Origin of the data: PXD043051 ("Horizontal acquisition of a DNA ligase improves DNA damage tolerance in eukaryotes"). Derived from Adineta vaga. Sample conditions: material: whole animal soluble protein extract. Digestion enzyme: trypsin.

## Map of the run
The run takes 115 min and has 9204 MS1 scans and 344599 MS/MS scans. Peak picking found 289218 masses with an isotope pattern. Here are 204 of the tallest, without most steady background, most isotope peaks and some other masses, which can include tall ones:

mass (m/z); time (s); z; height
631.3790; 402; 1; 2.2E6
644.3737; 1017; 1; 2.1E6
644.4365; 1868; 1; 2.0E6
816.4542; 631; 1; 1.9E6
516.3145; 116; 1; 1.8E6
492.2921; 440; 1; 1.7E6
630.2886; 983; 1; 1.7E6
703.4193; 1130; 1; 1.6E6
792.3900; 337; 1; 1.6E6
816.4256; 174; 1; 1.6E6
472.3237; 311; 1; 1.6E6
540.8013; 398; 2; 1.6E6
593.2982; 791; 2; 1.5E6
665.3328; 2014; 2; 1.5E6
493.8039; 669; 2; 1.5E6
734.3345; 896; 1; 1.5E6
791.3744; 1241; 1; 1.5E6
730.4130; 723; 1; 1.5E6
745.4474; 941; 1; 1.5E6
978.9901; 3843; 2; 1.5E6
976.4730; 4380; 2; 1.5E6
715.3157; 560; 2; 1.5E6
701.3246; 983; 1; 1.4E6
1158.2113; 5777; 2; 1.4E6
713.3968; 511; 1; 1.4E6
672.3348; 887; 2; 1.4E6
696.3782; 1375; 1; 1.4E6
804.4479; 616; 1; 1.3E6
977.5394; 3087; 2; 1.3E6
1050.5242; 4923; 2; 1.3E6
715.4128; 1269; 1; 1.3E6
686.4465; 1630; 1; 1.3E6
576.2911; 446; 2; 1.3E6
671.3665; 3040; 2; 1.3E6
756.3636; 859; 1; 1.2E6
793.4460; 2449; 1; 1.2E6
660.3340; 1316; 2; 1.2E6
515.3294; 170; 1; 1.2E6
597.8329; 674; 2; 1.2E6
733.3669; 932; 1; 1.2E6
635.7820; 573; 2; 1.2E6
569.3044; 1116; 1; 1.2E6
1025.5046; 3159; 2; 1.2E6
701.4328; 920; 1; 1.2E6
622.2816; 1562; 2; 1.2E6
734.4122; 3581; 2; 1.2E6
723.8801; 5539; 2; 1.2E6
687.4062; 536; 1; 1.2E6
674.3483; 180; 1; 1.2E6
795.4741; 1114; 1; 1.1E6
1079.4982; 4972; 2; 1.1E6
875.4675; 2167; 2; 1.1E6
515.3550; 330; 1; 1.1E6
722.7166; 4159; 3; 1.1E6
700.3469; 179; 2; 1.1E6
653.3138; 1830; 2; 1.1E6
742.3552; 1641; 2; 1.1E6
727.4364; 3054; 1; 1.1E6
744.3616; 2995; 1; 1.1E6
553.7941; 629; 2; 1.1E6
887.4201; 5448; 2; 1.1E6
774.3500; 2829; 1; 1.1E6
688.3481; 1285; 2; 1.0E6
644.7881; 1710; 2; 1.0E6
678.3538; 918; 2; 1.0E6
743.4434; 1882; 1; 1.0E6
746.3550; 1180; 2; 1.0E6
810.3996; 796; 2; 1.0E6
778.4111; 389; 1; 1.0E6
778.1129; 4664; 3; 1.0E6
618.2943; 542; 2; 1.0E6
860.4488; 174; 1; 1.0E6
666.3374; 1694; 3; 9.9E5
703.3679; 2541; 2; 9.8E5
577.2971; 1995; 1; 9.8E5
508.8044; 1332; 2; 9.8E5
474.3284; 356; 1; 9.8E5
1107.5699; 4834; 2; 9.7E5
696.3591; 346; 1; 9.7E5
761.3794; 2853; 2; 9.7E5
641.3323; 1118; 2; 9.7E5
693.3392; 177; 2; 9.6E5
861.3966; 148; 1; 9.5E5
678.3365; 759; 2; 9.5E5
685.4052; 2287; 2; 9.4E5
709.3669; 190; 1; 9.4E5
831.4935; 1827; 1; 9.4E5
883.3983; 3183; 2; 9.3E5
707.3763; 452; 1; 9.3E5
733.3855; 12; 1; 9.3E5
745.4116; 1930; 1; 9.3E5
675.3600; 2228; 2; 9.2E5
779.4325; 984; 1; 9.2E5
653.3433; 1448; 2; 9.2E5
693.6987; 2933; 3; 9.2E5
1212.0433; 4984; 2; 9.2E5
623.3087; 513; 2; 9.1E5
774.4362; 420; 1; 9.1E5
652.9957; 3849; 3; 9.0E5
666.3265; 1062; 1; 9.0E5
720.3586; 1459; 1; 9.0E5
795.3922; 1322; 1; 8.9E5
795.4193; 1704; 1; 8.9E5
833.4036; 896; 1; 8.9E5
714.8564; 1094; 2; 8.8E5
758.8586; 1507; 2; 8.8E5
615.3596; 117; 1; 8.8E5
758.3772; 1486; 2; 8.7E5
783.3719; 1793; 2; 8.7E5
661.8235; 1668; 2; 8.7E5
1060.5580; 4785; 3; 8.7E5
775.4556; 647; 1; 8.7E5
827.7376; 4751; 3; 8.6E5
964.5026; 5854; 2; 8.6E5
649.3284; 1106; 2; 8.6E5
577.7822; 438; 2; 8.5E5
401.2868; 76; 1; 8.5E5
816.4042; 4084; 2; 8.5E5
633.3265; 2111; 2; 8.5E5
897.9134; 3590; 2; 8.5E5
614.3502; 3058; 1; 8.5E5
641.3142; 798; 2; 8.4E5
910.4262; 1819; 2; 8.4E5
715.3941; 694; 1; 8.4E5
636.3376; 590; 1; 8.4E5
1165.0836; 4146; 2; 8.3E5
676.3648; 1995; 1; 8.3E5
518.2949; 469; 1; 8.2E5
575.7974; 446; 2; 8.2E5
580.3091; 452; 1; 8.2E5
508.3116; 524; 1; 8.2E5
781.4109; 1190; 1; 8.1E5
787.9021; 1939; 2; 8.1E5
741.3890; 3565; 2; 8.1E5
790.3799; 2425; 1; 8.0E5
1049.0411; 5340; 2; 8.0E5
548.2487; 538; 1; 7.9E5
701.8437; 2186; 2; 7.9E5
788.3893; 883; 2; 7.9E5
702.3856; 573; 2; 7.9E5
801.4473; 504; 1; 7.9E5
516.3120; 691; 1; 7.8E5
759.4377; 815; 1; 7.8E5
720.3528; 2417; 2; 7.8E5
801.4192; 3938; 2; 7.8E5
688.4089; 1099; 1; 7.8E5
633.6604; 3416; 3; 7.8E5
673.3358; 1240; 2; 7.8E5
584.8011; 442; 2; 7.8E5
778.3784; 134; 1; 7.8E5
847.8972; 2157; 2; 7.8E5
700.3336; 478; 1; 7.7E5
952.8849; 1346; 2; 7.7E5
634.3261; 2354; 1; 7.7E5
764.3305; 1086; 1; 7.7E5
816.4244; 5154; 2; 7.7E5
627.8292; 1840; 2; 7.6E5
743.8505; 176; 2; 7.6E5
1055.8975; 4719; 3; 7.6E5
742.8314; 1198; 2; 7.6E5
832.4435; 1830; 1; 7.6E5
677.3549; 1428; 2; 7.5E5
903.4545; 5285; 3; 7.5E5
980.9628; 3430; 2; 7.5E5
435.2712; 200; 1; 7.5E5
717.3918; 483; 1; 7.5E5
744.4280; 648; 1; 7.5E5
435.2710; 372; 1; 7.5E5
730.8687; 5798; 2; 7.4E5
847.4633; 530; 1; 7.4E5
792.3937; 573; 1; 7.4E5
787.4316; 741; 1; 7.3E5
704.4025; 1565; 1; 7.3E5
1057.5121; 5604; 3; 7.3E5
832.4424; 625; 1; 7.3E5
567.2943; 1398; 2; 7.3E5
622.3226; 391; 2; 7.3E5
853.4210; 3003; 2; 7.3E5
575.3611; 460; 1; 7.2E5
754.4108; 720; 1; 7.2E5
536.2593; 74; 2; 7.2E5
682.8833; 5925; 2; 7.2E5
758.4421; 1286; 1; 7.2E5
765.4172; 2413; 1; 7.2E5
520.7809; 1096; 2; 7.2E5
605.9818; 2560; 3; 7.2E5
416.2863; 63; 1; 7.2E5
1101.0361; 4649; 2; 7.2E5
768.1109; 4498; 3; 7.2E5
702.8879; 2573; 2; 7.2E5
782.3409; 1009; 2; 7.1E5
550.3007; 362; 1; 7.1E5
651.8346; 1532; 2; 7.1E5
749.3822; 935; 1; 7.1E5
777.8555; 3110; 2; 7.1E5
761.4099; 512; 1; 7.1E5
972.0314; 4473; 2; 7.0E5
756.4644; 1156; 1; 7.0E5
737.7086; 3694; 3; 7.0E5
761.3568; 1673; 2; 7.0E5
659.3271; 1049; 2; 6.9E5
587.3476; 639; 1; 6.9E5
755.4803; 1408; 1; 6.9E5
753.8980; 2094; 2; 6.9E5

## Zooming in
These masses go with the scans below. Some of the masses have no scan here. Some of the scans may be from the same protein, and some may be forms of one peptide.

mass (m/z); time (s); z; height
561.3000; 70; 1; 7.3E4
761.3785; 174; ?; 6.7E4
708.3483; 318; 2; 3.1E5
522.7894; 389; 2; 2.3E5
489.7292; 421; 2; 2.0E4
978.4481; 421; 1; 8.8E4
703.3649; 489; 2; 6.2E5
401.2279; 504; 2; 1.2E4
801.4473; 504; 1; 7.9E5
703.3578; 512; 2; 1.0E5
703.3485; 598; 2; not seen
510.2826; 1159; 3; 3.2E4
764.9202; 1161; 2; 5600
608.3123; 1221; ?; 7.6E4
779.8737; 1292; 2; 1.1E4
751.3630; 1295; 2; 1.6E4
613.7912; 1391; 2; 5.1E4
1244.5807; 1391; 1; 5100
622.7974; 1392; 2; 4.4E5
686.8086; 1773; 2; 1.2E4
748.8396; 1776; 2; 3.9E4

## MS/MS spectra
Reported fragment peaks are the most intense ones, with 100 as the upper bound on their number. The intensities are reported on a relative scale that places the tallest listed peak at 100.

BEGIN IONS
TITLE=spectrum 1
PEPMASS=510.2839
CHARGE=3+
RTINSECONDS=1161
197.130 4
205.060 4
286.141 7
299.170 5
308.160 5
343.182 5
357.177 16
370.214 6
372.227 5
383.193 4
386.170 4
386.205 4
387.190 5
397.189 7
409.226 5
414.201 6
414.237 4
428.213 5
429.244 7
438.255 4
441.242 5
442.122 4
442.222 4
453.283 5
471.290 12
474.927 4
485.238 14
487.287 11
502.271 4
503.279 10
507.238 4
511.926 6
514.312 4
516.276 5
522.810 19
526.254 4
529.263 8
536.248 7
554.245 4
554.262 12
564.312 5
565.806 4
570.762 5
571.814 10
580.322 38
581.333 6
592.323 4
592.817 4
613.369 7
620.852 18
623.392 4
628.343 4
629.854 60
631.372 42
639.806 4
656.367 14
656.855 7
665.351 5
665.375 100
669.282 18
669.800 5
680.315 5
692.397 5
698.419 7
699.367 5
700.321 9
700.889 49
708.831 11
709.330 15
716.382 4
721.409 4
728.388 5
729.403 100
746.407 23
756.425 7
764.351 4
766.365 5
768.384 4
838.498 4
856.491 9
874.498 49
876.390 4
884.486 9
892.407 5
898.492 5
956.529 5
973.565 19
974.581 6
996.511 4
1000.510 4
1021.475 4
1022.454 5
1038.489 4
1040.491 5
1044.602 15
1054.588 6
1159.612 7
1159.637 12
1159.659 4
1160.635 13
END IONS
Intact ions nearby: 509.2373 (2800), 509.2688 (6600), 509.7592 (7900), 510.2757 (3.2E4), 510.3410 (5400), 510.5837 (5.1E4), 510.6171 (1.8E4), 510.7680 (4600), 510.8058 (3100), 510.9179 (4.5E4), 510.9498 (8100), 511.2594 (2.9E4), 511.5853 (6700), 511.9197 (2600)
Rank 1: AGAAVDAVKDKVQEK
Match probability: 99%
Protein: Uncharacterized protein (EDS130_LOCUS26279, A0A814XMJ7, Adineta ricciae)
Fragment annotation: 729.40 [y14++] | 665.38 [y12++] | 629.85 [y11++] | 874.50 [y7] | 700.89 [y13++] | 631.37 [y5] | 580.32 [y10++] | 746.41 [y6] | 973.57 [y8] | 522.81 [y9++] | 620.85 [y11-H2O++] | 357.18 [internal VQE] | 1044.60 [y9] | 656.37 [y12-H2O++] | 485.24 [b6] | 1160.64 [y10 iso1] | 471.29 [internal VKDK] | 1159.64 [y10] | 487.29 [y8++] | 571.81 [y10-NH3++] | 503.28 [y4] | 856.49 [y7-H2O] | 656.86 [y12-NH3++] | 613.37 [y5-H2O] | 286.14 [internal AVD] | 429.24 [y7-NH3++] | 370.21 [b5] | 956.53 [y8-NH3] | 299.17 [internal GAAV] | 728.39 [y6-H2O] | 387.19 [y3-NH3] | 372.23 [internal KDK] | 414.24 [internal DAVK] | 386.21 [y3-H2O]

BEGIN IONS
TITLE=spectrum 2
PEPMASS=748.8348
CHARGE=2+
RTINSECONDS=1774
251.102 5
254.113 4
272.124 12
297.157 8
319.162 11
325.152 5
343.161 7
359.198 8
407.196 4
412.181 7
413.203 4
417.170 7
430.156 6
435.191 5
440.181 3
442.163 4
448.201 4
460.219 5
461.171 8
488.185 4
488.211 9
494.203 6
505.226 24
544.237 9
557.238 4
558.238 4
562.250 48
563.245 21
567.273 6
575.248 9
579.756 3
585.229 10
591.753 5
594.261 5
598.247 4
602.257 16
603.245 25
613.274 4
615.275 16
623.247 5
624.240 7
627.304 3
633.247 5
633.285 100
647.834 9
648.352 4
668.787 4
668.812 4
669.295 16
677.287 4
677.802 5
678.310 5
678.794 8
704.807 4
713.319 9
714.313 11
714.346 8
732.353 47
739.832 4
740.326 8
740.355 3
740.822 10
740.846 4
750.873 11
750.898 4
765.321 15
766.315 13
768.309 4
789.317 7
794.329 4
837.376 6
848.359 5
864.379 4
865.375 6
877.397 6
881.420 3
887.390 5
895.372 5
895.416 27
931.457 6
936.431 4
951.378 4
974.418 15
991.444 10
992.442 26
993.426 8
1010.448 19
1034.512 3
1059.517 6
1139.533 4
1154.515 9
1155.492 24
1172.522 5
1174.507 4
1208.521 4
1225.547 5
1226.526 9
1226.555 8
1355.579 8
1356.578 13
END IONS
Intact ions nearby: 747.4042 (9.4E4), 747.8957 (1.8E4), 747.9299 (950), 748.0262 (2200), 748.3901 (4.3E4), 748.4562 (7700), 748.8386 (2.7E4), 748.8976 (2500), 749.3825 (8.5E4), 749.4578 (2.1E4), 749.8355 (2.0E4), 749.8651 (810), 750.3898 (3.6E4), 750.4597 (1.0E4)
Rank 1: none found

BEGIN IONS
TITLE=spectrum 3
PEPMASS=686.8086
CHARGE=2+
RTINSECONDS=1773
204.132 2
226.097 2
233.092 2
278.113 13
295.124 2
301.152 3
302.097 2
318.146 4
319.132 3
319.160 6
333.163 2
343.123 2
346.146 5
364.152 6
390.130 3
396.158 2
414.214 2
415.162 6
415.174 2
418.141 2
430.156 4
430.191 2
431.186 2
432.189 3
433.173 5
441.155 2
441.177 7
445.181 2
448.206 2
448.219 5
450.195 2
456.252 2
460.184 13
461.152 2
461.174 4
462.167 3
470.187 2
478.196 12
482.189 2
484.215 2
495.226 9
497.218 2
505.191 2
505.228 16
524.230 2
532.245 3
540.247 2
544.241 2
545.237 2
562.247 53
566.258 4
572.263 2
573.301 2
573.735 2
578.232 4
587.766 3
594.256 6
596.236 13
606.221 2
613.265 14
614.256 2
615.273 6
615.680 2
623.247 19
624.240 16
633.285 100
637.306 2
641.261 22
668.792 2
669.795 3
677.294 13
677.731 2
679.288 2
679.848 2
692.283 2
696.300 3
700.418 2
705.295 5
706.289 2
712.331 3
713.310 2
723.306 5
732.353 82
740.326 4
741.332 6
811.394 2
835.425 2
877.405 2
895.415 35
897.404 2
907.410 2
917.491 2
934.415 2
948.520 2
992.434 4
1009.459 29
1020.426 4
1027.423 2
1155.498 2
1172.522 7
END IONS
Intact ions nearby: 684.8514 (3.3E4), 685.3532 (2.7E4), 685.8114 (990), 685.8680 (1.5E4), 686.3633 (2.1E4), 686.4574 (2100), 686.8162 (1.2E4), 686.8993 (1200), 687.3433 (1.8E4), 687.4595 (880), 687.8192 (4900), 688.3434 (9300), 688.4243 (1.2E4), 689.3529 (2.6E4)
Rank 1: EAYNYVAGGEDGK
Match probability: 99%
Protein: Uncharacterized protein (EDS130_LOCUS26279, A0A814XMJ7, Adineta ricciae)
Fragment annotation: 633.29 [y7] | 732.35 [y8] | 562.25 [y6] | 895.42 [y9] | 1009.46 [y10] | 641.26 [b5] | 623.25 [b5-H2O] | 624.24 [b5-NH3] | 505.23 [y5] | 613.27 [a5] | 278.11 [internal YN] | 460.18 [b4-H2O] | 478.20 [b4] | 441.18 [internal YNY] | 1172.52 [y11] | 615.27 [y7-H2O] | 364.15 [b3] | 319.16 [y3] | 723.31 [b6-NH3] | 346.15 [b3-H2O] | 448.22 [internal NYVA] | 992.43 [y10-NH3] | 740.33 [b6] | 461.17 [b4-NH3] | 712.33 [a6] | 301.15 [y3-H2O] | 1155.50 [y11-NH3] | 204.13 [y2] | 302.10 [internal GED] | 430.19 [y4-H2O] | 877.41 [y9-H2O] | 448.21 [y4] | 544.24 [y6-H2O] | 540.25 [internal YNYV] | 907.41 [b9-H2O] | 431.19 [y4-NH3]

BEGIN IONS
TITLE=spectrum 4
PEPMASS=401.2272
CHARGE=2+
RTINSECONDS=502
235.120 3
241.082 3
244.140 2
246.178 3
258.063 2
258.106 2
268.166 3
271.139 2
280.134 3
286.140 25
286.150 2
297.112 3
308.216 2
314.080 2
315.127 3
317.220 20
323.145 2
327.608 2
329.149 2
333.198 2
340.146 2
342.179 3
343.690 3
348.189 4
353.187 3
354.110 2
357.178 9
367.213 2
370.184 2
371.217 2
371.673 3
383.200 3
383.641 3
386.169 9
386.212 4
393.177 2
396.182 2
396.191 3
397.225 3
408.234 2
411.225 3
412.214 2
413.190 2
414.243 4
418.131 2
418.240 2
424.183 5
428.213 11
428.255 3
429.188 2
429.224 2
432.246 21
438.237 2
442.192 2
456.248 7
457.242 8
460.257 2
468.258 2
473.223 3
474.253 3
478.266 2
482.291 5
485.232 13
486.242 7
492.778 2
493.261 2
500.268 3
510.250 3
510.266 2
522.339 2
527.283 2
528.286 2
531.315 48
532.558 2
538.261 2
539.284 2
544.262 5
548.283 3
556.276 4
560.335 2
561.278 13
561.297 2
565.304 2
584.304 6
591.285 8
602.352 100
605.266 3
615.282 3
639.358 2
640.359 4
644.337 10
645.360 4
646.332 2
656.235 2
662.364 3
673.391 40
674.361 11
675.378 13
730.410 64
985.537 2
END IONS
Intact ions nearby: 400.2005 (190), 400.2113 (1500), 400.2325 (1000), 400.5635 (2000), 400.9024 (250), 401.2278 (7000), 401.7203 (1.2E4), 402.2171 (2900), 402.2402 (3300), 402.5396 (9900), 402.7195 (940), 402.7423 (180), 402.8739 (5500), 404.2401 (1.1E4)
Compared with scan 1, this peptide measures about 727.39 Da lighter. The peaks in common include that scan's b6. Moved by the same mass: that scan's y8 to 246.18 (y2 here), y9 to 317.22 (y3 here), y10 to 432.25 (y4 here).
Rank 1: AGAAVDAVK
Match probability: 95%
Protein: Uncharacterized protein (EDS130_LOCUS26279, A0A814XMJ7, Adineta ricciae)
Fragment annotation: 602.35 [y6] | 730.41 [y8] | 531.32 [y5] | 673.39 [y7] | 286.14 [internal AVD] | 432.25 [y4] | 317.22 [y3] | 485.23 [b6] | 357.18 [internal AAVD] | 457.24 [a6] | 556.28 [b7] | 414.24 [y4-H2O] | 246.18 [y2] | 538.26 [b7-H2O] | 271.14 [b4]

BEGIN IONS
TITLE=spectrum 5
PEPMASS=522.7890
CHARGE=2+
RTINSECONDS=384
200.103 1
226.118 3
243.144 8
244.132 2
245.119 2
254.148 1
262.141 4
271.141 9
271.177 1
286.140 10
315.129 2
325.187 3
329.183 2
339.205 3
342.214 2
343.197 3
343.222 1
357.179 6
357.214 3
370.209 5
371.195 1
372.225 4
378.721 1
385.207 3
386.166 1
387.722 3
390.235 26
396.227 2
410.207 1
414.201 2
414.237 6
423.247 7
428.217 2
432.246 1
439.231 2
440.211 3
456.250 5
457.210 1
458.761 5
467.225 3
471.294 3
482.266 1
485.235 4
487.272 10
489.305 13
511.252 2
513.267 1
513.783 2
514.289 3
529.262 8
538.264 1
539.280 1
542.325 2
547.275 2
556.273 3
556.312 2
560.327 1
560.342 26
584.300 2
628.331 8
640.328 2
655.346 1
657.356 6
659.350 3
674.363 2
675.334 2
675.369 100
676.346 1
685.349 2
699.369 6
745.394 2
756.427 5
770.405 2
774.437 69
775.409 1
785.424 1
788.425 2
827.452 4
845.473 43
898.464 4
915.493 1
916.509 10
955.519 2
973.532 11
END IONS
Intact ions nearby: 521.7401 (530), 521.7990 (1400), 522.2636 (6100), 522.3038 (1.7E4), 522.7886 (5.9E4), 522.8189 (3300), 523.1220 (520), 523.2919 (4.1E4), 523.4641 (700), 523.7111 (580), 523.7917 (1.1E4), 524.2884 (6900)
Relative to scan 4, the neutral mass is about 243.12 Da heavier. Recurring here: scan 4's b4, b6 and b7. Moved by the same mass: scan 4's y2 to 489.31 (y4 here), y3 to 560.34 (y5 here), y4 to 675.37 (y6 here), y5 to 774.44 (y7 here), y6 to 845.47 (y8 here).
Rank 1: AGAAVDAVKDK
Match probability: 99%
Protein: Uncharacterized protein (EDS130_LOCUS26279, A0A814XMJ7, Adineta ricciae)
Fragment annotation: 675.37 [y6] | 774.44 [y7] | 845.47 [y8] | 390.24 [y3] | 560.34 [y5] | 489.31 [y4] | 973.53 [y10] | 286.14 [internal AVD] | 487.27 [y10++] | 916.51 [y9] | 271.14 [b4] | 243.14 [a4] | 657.36 [y6-H2O] | 414.24 [y8-H2O++] | 357.18 [internal AAVD] | 458.76 [y9++] | 756.43 [y7-H2O] | 370.21 [b5] | 262.14 [y2] | 372.23 [y3-H2O] | 898.46 [b10] | 485.24 [b6] | 556.27 [b7] | 467.23 [b6-H2O] | 385.21 [internal VDAV] | 471.29 [y4-H2O] | 387.72 [y7++] | 343.20 [internal VKD] | 342.21 [a5] | 955.52 [y10-H2O] | 244.13 [y2-H2O] | 542.33 [y5-H2O] | 329.18 [y6-H2O++] | 513.78 [precursor-H2O++] | 655.35 [b8] | 538.26 [b7-H2O] | 378.72 [y7-H2O++] | 200.10 [b3]

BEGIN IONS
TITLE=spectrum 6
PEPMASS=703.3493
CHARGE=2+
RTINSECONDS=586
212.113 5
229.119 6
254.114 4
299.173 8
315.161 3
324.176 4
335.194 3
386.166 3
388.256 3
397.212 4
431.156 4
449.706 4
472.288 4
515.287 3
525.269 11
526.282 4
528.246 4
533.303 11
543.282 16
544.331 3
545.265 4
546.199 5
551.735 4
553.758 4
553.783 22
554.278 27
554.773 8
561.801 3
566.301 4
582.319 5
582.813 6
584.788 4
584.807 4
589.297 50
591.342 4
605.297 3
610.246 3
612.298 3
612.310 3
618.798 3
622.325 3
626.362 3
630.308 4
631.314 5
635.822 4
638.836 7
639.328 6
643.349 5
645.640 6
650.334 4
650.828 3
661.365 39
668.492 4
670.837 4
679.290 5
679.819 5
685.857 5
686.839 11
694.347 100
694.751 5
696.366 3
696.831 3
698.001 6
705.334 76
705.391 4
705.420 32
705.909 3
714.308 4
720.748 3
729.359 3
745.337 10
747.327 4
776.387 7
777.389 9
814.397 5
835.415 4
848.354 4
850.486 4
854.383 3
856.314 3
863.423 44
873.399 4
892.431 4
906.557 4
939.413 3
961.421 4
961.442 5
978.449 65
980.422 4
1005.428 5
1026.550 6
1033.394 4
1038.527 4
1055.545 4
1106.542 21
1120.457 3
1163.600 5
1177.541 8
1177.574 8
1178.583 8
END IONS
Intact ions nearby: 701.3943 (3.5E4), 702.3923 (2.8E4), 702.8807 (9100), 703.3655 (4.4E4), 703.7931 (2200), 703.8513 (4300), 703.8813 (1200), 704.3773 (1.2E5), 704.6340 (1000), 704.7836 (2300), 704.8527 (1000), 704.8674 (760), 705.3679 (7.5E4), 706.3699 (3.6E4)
Rank 1: EVAKDSN[+0.9840]QSIGTR
Match probability: 99%
Protein: Uncharacterized protein (EDS130_LOCUS26279, A0A814XMJ7, Adineta ricciae)
Fragment annotation: 694.35 [precursor-H2O++] | 978.45 [y9] | 589.30 [y11++] | 863.42 [y8] | 661.37 [y6] | 553.78 [y10++] | 1106.54 [y10] | 543.28 [b5] | 525.27 [b5-H2O] | 533.30 [y5] | 745.34 [b7] | 1178.58 [y11 iso1] | 1177.57 [y11] | 638.84 [y12++] | 776.39 [y7] | 229.12 [b2] | 643.35 [y6-H2O] | 961.42 [y9-NH3] | 630.31 [b6] | 545.27 [y10-NH3++] | 528.25 [b10-H2O++] | 873.40 [b8] | 515.29 [y5-H2O] | 612.30 [b6-H2O]

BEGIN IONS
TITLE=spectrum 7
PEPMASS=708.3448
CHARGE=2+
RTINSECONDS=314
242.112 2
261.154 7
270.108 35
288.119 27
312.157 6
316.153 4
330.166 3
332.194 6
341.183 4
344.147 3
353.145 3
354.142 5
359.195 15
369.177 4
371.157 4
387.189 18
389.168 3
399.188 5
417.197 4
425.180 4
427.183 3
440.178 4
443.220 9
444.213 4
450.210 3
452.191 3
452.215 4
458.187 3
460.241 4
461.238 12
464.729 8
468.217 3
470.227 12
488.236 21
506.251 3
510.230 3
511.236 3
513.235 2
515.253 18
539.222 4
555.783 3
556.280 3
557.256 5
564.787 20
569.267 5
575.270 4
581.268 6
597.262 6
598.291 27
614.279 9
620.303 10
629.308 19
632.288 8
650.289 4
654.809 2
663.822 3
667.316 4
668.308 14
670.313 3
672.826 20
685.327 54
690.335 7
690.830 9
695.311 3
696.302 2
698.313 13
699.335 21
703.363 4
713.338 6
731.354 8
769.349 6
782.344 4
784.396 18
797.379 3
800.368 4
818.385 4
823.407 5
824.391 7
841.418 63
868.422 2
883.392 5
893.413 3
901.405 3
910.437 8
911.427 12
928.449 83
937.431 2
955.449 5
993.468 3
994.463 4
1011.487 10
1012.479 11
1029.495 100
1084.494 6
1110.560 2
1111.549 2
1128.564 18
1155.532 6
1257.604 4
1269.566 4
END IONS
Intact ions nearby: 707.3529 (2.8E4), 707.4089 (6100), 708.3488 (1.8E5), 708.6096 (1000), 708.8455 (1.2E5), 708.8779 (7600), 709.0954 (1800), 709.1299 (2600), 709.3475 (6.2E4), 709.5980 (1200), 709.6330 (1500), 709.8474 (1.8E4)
Rank 1: VSEATHAVSSDANK
Match probability: 50%
Protein: Uncharacterized protein (EDS130_LOCUS26279, A0A814XMJ7, Adineta ricciae), if the peptide is right
Fragment annotation: 1029.50 [y10] | 928.45 [y9] | 270.11 [internal SEA-H2O] | 288.12 [internal SEA] | 488.24 [b5] | 699.34 [precursor-H2O++] | 515.25 [y10++] | 387.19 [b4] | 359.20 [a4] | 470.23 [b5-H2O] | 911.43 [y9-NH3] | 1012.48 [y10-NH3] | 1011.49 [y10-H2O] | 910.44 [y9-H2O] | 464.73 [y9++] | 261.15 [y2] | 1155.53 [b12] | 1084.49 [b11] | 332.19 [y3] | 569.27 [b12-H2O++] | 316.15 [b3] | 369.18 [b4-H2O] | 460.24 [a5] | 1269.57 [b13] | 389.17 [internal SEAT] | 506.25 [y10-H2O++]

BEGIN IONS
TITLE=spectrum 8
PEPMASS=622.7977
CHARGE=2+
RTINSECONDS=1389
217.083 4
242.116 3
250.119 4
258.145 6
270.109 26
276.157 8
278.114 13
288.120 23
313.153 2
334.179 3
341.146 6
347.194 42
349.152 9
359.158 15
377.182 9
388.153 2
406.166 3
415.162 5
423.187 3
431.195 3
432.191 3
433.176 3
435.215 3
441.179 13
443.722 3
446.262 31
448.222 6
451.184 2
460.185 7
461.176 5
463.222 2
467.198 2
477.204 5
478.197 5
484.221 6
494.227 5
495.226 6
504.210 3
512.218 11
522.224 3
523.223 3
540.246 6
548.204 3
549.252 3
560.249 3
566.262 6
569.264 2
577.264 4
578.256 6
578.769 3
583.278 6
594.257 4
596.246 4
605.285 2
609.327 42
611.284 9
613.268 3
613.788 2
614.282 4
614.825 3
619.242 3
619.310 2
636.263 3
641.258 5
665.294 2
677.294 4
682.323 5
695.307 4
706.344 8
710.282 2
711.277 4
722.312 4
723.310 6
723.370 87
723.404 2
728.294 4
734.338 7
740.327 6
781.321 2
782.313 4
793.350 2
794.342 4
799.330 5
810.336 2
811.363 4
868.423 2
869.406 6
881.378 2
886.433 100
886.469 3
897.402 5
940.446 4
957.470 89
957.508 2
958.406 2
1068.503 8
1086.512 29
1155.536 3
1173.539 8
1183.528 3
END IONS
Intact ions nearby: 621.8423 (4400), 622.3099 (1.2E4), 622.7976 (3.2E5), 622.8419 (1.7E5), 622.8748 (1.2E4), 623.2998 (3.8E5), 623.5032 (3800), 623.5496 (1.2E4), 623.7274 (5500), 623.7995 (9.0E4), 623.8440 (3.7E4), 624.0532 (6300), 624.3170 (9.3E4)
Rank 1: ASEAYNYVAEK
Match probability: 99%
Protein: Uncharacterized protein (EDS130_LOCUS26279, A0A814XMJ7, Adineta ricciae)
Fragment annotation: 886.43 [y7] | 957.47 [y8] | 723.37 [y6] | 347.19 [y3] | 609.33 [y5] | 446.26 [y4] | 1086.51 [y9] | 270.11 [b3-H2O] | 288.12 [b3] | 359.16 [b4] | 441.18 [internal YNY] | 278.11 [internal YN] | 512.22 [internal AYNY] | 349.15 [internal AYN] | 377.18 [internal NYV] | 1173.54 [y10] | 276.16 [y2] | 706.34 [y6-NH3] | 1068.50 [y9-H2O] | 540.25 [internal YNYV] | 258.15 [y2-H2O] | 341.15 [b4-H2O] | 869.41 [y7-NH3] | 448.22 [internal NYVA] | 799.33 [b7] | 494.23 [a5] | 478.20 [internal EAYN] | 614.28 [precursor-NH3++] | 217.08 [internal SE] | 940.45 [y8-NH3] | 250.12 [internal YN-CO] | 619.24 [b6-NH3] | 636.26 [b6] | 504.21 [b5-H2O] | 443.72 [y7++] | 1155.54 [y10-H2O] | 334.18 [internal YVA] | 578.77 [y10-NH3++] | 522.22 [b5] | 463.22 [internal YVAE] | 613.79 [precursor-H2O++] | 868.42 [y7-H2O] | 881.38 [b8-NH3] | 781.32 [b7-H2O] | 451.18 [internal SEAY]

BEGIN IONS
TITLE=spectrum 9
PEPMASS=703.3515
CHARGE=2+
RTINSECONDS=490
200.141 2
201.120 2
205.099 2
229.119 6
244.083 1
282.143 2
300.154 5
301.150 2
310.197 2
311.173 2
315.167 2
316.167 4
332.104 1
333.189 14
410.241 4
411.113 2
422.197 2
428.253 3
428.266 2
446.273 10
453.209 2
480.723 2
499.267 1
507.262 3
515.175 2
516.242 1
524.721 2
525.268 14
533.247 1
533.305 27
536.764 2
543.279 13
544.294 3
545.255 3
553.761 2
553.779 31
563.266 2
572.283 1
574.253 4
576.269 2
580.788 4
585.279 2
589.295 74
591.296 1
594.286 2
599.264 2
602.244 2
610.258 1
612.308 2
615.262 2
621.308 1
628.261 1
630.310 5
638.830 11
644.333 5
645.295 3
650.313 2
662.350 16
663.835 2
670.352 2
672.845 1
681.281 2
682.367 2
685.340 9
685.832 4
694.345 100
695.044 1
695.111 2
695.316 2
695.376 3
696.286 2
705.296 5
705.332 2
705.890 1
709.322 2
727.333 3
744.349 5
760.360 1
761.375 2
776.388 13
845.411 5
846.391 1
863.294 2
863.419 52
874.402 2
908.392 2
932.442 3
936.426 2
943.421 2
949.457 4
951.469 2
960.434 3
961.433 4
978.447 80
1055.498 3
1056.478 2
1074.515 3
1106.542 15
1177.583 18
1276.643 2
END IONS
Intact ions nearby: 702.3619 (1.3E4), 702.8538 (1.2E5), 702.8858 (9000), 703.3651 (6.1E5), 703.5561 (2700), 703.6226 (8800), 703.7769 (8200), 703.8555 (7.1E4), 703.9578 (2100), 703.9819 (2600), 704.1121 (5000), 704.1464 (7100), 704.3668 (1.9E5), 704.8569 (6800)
The same precursor as scan 6, but 2 min earlier. A modification may sit on another residue here, which would move the fragments between the two sites. Shared peaks include scan 6's y7, y8, y9, y10, y10++, y11, y11++ and y12++.
Rank 1: EVAKDSNQ[+0.9840]SIGTR
Match probability: 99%
Protein: Uncharacterized protein (EDS130_LOCUS26279, A0A814XMJ7, Adineta ricciae)
Fragment annotation: 694.35 [precursor-H2O++] | 978.45 [y9] | 589.30 [y11++] | 863.42 [y8] | 553.78 [y10++] | 533.31 [y5] | 1177.58 [y11] | 662.35 [y6] | 1106.54 [y10] | 333.19 [y3] | 525.27 [b5-H2O] | 776.39 [y7] | 543.28 [b5] | 638.83 [y12++] | 446.27 [y4] | 229.12 [b2] | 845.41 [y8-H2O] | 644.33 [y6-H2O] | 630.31 [b6] | 300.15 [b3] | 744.35 [b7] | 961.43 [y9-NH3] | 410.24 [b4-H2O] | 316.17 [y3-NH3] | 580.79 [y11-NH3++] | 960.43 [b9] | 1055.50 [b10-H2O] | 428.25 [b4] | 545.26 [y10-NH3++] | 727.33 [b7-NH3] | 612.31 [b6-H2O] | 201.12 [a2] | 1056.48 [b10-NH3] | 428.27 [y4-H2O] | 1276.64 [y12] | 200.14 [internal AK] | 282.14 [b3-H2O] | 315.17 [internal AKD] | 480.72 [b9++] | 846.39 [y8-NH3]

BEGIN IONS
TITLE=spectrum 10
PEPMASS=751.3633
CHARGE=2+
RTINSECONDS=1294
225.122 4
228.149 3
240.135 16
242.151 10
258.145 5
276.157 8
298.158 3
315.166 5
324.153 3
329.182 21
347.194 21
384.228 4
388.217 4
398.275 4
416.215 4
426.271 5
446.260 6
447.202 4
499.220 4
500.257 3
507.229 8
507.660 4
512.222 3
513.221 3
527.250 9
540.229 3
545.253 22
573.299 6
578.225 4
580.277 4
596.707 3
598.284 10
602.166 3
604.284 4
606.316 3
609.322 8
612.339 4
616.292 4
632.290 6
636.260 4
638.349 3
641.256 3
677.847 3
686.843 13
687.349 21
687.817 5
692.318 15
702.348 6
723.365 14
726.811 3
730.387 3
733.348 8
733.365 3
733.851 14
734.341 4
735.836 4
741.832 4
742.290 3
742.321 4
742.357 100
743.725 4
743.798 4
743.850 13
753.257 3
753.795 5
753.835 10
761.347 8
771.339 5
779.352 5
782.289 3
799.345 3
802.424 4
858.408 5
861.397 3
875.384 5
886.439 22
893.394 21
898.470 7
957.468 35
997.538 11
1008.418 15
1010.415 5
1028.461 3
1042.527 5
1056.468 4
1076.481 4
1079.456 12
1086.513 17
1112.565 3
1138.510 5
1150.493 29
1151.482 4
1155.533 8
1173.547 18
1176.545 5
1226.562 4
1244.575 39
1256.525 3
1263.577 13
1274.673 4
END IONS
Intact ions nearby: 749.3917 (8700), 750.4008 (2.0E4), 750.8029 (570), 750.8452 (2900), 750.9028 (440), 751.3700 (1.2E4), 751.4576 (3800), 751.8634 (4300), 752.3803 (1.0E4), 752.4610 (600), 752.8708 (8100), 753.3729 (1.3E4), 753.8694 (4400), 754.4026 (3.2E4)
Relative to scan 8, the neutral mass is about 257.13 Da heavier. The peaks in common include that scan's y3, y4, y5, y6, y7, y8, y9 and y10. Moved by the same mass: scan 8's b3 to 545.25 (b5 here), b4 to 616.29 (b6 here), b5 to 779.35 (b7 here), b6 to 893.39 (b8 here), b7 to 1056.47 (b9 here).
Rank 1: EKASEAYNYVAEK
Match probability: 99%
Protein: Uncharacterized protein (EDS130_LOCUS26279, A0A814XMJ7, Adineta ricciae)
Fragment annotation: 742.36 [precursor-H2O++] | 1244.58 [y11] | 957.47 [y8] | 886.44 [y7] | 545.25 [b5] | 687.35 [y12++ iso1] | 347.19 [y3] | 329.18 [b3] | 893.39 [b8] | 1173.55 [y10] | 1086.51 [y9] | 240.14 [b2-H2O] | 723.37 [y6] | 686.84 [y12++] | 598.28 [b6-H2O] | 527.25 [b5-H2O] | 1155.53 [b10] | 609.32 [y5] | 276.16 [y2] | 761.35 [b7-H2O] | 446.26 [y4] | 875.38 [b8-H2O] | 779.35 [b7] | 258.15 [b2] | 1138.51 [b10-NH3] | 1226.56 [b11] | 416.22 [b4] | 388.22 [a4] | 1056.47 [b9] | 616.29 [b6] | 447.20 [b8++] | 677.85 [y12-H2O++]

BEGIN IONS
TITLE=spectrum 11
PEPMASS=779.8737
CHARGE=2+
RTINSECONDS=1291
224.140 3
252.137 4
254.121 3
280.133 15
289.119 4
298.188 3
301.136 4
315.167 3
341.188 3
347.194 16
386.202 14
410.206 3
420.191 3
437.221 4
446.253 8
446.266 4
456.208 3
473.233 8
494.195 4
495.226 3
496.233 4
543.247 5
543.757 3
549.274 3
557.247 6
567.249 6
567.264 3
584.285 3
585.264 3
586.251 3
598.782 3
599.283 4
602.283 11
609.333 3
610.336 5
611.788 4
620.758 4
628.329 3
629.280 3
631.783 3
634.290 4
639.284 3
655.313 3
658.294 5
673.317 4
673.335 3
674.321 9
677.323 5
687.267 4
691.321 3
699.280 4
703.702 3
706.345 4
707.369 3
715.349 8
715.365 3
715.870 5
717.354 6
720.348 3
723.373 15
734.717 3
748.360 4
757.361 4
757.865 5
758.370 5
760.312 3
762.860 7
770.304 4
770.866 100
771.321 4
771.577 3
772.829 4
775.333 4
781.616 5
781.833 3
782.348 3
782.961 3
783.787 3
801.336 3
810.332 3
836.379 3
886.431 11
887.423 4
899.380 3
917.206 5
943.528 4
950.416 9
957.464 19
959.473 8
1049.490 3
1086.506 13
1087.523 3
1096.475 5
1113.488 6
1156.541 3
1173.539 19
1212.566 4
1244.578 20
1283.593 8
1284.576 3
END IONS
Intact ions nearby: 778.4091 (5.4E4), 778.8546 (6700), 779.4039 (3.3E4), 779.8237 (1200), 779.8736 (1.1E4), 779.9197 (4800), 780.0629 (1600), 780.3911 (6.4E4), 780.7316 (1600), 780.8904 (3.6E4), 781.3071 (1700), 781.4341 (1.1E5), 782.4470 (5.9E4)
Compared with scan 10, this peptide measures about 57.02 Da heavier. The peaks in common include scan 10's y4, y5, y6, y7, y8, y9, y10 and y11. Moved by the same mass: scan 10's b2 to 315.17, b3 to 386.20, b4 to 473.23, b5 to 602.28, b6 to 673.32.
Rank 1: EK[+57.0215]ASEAYNYVAEK
Match probability: 70%
Protein: Uncharacterized protein (EDS130_LOCUS26279, A0A814XMJ7, Adineta ricciae), if the peptide is right
Fragment annotation: 770.87 [precursor-H2O++] | 1244.58 [y11] | 957.46 [y8] | 1173.54 [y10] | 347.19 [y3] | 723.37 [y6] | 386.20 [b3] | 1086.51 [y9] | 602.28 [b5] | 886.43 [y7] | 950.42 [b8] | 1283.59 [b11] | 715.35 [y12++] | 473.23 [b4] | 1113.49 [b9] | 557.25 [b9++] | 1096.48 [b9-NH3] | 446.27 [y4] | 673.32 [b6] | 706.35 [y6-NH3] | 1212.57 [b10] | 315.17 [b2] | 836.38 [b7] | 456.21 [b4-NH3] | 543.76 [y9++] | 609.33 [y5] | 655.31 [b6-H2O]

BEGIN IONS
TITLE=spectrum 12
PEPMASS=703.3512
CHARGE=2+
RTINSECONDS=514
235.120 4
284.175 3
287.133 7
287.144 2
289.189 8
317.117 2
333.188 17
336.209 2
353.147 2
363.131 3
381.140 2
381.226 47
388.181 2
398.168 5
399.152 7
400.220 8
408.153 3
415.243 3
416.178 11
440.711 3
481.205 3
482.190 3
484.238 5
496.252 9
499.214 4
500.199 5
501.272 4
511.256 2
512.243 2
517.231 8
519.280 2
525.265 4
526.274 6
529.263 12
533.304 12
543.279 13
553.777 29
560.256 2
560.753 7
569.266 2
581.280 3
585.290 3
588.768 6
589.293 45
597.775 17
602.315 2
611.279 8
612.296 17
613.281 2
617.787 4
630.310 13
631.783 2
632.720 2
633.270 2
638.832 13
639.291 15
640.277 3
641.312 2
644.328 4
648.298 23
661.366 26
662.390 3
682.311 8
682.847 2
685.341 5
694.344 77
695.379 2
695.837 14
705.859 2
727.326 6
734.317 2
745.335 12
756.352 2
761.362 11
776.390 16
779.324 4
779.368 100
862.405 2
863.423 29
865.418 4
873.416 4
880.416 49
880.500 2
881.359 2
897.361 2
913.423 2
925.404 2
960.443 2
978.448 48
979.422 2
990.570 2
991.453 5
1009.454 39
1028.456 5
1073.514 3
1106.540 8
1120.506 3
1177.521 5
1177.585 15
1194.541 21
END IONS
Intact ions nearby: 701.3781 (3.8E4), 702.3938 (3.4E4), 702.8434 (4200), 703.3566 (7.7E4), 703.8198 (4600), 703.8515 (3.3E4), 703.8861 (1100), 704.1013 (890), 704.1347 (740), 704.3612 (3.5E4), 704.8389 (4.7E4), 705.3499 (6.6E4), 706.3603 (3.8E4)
The same precursor as scan 9 and at about the same time. A modification may sit on another residue here, which would move the fragments between the two sites. Recurring here: scan 9's y7, y8, y9, y10, y10++, y11, y11++ and y12++.
Rank 1: EVAKDSN[+0.9840]QSIGTR
Match probability: 99%
Protein: Uncharacterized protein (EDS130_LOCUS26279, A0A814XMJ7, Adineta ricciae)
Fragment annotation: 694.34 [precursor-H2O++] | 978.45 [y9] | 589.29 [y11++] | 863.42 [y8] | 553.78 [y10++] | 661.37 [y6] | 333.19 [y3] | 612.30 [b6-H2O] | 776.39 [y7] | 1177.59 [y11] | 638.83 [y12++] | 543.28 [b5] | 630.31 [b6] | 745.34 [b7] | 533.30 [y5] | 1106.54 [y10] | 727.33 [b7-H2O] | 644.33 [y6-NH3] | 525.27 [b5-H2O] | 1073.51 [b10] | 602.32 [a6] | 613.28 [b6-NH3]

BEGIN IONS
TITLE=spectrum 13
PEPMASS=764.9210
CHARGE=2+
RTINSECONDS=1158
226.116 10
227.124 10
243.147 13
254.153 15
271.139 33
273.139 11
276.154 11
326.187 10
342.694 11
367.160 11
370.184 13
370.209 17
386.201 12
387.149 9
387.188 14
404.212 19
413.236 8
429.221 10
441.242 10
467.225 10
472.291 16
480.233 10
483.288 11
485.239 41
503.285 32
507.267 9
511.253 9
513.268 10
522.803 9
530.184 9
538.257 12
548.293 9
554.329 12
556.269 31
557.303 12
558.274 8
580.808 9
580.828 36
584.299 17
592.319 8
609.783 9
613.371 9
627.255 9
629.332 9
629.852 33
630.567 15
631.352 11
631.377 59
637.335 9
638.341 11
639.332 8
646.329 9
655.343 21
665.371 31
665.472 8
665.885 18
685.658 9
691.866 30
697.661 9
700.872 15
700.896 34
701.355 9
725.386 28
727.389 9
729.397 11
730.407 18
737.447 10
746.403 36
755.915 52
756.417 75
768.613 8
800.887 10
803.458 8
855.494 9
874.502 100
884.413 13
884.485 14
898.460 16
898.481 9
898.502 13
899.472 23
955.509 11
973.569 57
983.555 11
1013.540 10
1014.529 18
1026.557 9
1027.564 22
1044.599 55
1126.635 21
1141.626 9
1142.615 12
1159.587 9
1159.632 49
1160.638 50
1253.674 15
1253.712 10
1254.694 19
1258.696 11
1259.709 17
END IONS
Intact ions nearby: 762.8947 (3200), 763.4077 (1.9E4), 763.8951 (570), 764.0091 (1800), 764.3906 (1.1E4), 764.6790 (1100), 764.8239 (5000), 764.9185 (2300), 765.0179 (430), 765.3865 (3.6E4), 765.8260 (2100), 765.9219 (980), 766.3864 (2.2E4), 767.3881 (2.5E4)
Same neutral mass as scan 1, at another charge and at about the same time. The peaks in common include that scan's y8, y9, y9++, y10, y11++, y12++, y13++ and y14++.
Rank 1: AGAAVDAVKDKVQEK
Match probability: 99%
Protein: Uncharacterized protein (EDS130_LOCUS26279, A0A814XMJ7, Adineta ricciae)
Fragment annotation: 874.50 [y7] | 756.42 [precursor-NH3++] | 631.38 [y5] | 973.57 [y8] | 1044.60 [y9] | 755.92 [precursor-H2O++] | 1160.64 [y10 iso1] | 1159.63 [y10] | 485.24 [b6] | 746.40 [y6] | 700.90 [y13++] | 271.14 [b4] | 629.85 [y11++] | 503.29 [y4] | 556.27 [b7] | 665.37 [y12++] | 691.87 [b14++] | 1027.56 [y9-NH3] | 655.34 [b8] | 404.21 [y3] | 1259.71 [y11 iso1] | 370.21 [b5] | 898.46 [b10] | 1253.67 [b13] | 387.19 [y3-NH3] | 243.15 [a4] | 1142.62 [y10-NH3] | 538.26 [b7-H2O] | 386.20 [y3-H2O] | 729.40 [y14++] | 1258.70 [y11] | 276.15 [y2] | 467.23 [b6-H2O] | 1026.56 [b11] | 522.80 [y9++] | 1141.63 [y10-H2O] | 613.37 [y5-H2O] | 637.34 [b8-H2O]

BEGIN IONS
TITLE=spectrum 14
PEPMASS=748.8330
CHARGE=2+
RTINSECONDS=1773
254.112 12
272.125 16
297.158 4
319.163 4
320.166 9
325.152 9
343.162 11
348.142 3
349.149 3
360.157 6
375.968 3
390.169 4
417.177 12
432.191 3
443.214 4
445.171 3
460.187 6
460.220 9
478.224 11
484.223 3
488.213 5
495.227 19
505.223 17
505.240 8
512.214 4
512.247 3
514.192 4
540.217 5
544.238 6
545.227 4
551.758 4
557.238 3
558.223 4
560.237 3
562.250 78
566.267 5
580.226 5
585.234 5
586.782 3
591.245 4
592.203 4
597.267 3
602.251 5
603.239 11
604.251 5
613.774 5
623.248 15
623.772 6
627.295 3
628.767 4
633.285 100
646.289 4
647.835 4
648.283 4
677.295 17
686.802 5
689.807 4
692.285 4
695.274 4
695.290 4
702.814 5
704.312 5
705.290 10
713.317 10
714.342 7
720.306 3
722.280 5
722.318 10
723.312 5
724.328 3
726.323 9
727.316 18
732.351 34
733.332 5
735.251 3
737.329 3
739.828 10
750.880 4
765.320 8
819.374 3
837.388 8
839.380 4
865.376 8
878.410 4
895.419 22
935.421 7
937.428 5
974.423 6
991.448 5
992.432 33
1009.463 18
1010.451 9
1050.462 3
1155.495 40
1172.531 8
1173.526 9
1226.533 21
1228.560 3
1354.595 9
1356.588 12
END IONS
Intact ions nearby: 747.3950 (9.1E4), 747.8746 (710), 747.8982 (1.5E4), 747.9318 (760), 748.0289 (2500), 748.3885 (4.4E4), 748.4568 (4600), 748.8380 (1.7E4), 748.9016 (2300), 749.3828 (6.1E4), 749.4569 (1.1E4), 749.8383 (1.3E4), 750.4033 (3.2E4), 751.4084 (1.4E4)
Rank 1: not identified

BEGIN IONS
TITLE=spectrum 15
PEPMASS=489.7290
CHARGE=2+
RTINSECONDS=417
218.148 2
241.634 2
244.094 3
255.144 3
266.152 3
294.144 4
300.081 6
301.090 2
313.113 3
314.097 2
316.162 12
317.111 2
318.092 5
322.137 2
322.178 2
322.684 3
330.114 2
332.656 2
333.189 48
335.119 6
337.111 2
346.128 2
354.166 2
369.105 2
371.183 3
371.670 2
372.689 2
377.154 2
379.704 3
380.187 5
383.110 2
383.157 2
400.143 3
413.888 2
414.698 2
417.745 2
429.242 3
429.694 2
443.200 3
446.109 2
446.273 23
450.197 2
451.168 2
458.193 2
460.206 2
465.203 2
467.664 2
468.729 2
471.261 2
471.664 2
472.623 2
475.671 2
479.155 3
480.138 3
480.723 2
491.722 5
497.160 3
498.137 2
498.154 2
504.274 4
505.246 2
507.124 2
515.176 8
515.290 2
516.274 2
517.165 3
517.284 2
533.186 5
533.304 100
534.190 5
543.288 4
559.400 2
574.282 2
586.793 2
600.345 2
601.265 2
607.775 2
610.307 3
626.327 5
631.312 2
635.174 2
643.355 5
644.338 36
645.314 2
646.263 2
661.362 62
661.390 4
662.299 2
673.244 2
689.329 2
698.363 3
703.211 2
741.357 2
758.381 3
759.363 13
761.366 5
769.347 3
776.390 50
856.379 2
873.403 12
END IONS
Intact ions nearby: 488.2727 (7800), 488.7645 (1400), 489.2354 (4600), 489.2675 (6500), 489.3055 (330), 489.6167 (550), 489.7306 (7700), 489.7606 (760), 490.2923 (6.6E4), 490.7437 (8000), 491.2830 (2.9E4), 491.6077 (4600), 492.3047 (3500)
Compared with scan 6, this peptide measures about 427.24 Da lighter. Shared peaks include scan 6's y5, y6 and y7. Moved by the same mass: scan 6's b7 to 318.09 (b3 here).
Rank 1: DSN[+0.9840]QSIGTR
Match probability: 99%
Protein: Uncharacterized protein (EDS130_LOCUS26279, A0A814XMJ7, Adineta ricciae)
Fragment annotation: 533.30 [y5] | 661.36 [y6] | 776.39 [y7] | 333.19 [y3] | 644.34 [y6-NH3] | 446.27 [y4] | 759.36 [y7-NH3] | 316.16 [y3-NH3] | 515.18 [b5-H2O] | 300.08 [b3-H2O] | 318.09 [b3] | 380.19 [y7-NH3++] | 533.19 [b5] | 643.36 [y6-H2O] | 758.38 [y7-H2O] | 244.09 [internal N[+0.9840]Q] | 429.24 [y4-NH3] | 515.29 [y5-H2O] | 646.26 [b6] | 322.18 [y6-H2O++] | 480.72 [precursor-H2O++] | 516.27 [y5-NH3]

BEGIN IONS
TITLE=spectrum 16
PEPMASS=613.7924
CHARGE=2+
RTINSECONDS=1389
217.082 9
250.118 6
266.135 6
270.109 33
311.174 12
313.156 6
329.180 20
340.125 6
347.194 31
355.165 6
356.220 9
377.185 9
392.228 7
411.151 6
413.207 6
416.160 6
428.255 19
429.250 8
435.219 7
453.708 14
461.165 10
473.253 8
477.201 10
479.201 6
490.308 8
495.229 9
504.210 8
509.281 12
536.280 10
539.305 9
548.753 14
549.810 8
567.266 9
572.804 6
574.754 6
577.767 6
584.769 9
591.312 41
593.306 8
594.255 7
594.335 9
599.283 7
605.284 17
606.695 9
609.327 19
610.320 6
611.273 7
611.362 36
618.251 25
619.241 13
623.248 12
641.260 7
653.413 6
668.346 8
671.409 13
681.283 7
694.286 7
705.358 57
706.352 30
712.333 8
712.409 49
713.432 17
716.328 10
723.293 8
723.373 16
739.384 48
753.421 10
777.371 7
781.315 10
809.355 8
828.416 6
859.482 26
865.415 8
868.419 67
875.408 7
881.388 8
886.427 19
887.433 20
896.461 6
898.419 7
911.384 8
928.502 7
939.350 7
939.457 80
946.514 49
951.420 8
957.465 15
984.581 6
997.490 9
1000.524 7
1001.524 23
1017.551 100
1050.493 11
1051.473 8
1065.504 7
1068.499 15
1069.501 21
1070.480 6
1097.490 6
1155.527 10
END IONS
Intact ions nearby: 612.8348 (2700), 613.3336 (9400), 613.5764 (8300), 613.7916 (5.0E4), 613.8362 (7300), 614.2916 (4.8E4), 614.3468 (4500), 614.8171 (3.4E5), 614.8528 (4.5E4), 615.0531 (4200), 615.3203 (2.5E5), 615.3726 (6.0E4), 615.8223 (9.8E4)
Relative to scan 8, the neutral mass is about 18.01 Da lighter. Shifted by that mass: scan 8's y3 to 329.18, y4 to 428.26, y5 to 591.31, y6 to 705.36, y7 to 868.42.
Rank 1: ASEAYNYVAE[-18.0106]K
Match probability: 70%
Other possibilities: ASE[-18.0106]AYNYVAEK, 10%
The peaks do not settle the modification site.
Protein: Uncharacterized protein (EDS130_LOCUS26279, A0A814XMJ7, Adineta ricciae), if the peptide is right
Fragment annotation, assuming the first: 939.46 [y8] | 868.42 [y7] | 705.36 [y6] | 591.31 [y5] | 270.11 [b3-H2O] | 618.25 [b6-H2O] | 329.18 [y3] | 428.26 [y4] | 1068.50 [y9] | 619.24 [b6-NH3] | 311.17 [y3-H2O] | 1050.49 [y9-H2O] | 781.32 [b7-H2O] | 1155.53 [y10] | 377.19 [internal NYV] | 1051.47 [y9-NH3] | 951.42 [b9-H2O] | 504.21 [b5-H2O]

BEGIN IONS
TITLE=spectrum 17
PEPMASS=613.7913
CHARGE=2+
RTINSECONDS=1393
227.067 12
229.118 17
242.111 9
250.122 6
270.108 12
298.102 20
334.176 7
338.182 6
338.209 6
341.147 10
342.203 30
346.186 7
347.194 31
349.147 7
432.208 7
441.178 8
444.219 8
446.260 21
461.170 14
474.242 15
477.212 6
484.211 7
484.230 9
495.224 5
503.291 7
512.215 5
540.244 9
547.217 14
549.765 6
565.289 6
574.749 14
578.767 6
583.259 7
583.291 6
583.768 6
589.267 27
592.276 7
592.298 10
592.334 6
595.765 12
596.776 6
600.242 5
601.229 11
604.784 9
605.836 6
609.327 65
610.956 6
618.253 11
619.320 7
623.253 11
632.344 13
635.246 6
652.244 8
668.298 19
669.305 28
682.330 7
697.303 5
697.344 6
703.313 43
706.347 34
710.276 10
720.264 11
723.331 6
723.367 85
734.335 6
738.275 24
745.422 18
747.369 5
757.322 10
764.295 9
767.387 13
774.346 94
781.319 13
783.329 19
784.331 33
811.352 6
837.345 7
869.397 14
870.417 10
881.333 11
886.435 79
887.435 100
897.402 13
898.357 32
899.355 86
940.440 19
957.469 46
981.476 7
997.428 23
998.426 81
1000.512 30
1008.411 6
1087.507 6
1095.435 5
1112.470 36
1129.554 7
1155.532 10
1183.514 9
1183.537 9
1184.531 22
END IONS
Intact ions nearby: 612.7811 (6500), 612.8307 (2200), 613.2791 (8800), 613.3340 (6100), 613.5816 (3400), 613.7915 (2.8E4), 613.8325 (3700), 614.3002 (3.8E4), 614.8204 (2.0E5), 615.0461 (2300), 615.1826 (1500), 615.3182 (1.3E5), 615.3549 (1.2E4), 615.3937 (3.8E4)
Relative to scan 8, this peptide measures about 18.01 Da lighter. Shared peaks include that scan's y3, y4, y5, y6, y7 and y8. Moved by the same mass: scan 8's b3 to 270.11, b4 to 341.15, b6 to 618.25, b7 to 781.32, y10 to 1155.53.
Rank 1: AS[-18.0106]EAYNYVAEK
Match probability: 65%
Other possibilities: ASE[-18.0106]AYNYVAEK, 20%
The peaks do not settle the modification site.
Protein: Uncharacterized protein (EDS130_LOCUS26279, A0A814XMJ7, Adineta ricciae)
Fragment annotation, assuming the first: 723.37 [y6] | 886.44 [y7] | 609.33 [y5] | 957.47 [y8] | 706.35 [y6-NH3] | 347.19 [y3] | 446.26 [y4] | 940.44 [y8-NH3] | 869.40 [y7-NH3] | 781.32 [b7] | 270.11 [b3] | 618.25 [b6] | 601.23 [b6-NH3] | 341.15 [b4] | 592.30 [y5-NH3] | 1155.53 [y10] | 242.11 [a3] | 540.24 [internal YNYV] | 604.78 [precursor-H2O++] | 764.30 [b7-NH3] | 441.18 [internal YNY] | 334.18 [internal YVA] | 600.24 [b6-H2O] | 512.22 [internal AYNY]

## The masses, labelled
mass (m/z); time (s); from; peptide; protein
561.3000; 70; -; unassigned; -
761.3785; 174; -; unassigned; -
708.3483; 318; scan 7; VSEATHAVSSDANK (only a guess); Uncharacterized protein (A0A814XMJ7), if the peptide is right
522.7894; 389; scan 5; AGAAVDAVKDK; Uncharacterized protein (A0A814XMJ7)
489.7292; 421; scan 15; DSN[+0.9840]QSIGTR; Uncharacterized protein (A0A814XMJ7)
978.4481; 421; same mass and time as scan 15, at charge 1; DSN[+0.9840]QSIGTR; Uncharacterized protein (A0A814XMJ7)
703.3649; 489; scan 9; EVAKDSNQ[+0.9840]SIGTR; Uncharacterized protein (A0A814XMJ7)
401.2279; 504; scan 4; AGAAVDAVK; Uncharacterized protein (A0A814XMJ7)
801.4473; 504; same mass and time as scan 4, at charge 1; AGAAVDAVK; Uncharacterized protein (A0A814XMJ7)
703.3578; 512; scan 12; EVAKDSN[+0.9840]QSIGTR; Uncharacterized protein (A0A814XMJ7)
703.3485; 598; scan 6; EVAKDSN[+0.9840]QSIGTR; Uncharacterized protein (A0A814XMJ7)
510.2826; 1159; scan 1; AGAAVDAVKDKVQEK; Uncharacterized protein (A0A814XMJ7)
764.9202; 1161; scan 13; AGAAVDAVKDKVQEK; Uncharacterized protein (A0A814XMJ7)
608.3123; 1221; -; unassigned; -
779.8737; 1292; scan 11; EK[+57.0215]ASEAYNYVAEK (uncertain); Uncharacterized protein (A0A814XMJ7), if the peptide is right
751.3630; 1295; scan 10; EKASEAYNYVAEK; Uncharacterized protein (A0A814XMJ7)
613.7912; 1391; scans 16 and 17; ASEAYNYVAE[-18.0106]K (uncertain); Uncharacterized protein (A0A814XMJ7), if the peptide is right
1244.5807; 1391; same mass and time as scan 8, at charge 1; ASEAYNYVAEK; Uncharacterized protein (A0A814XMJ7)
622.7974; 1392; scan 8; ASEAYNYVAEK; Uncharacterized protein (A0A814XMJ7)
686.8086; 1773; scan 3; EAYNYVAGGEDGK; Uncharacterized protein (A0A814XMJ7)
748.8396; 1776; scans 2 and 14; unassigned; -

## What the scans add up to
- Scans 1, 3, 4, 5, 6, 8, 9, 10, 12, 13, 15 and 17: 8 peptides of Uncharacterized protein (EDS130_LOCUS26279, A0A814XMJ7, Adineta ricciae). These scans cover residues 87-99, 107-119 and 134-161 of its 174 residues. Scans 7, 11 and 16 may belong here too.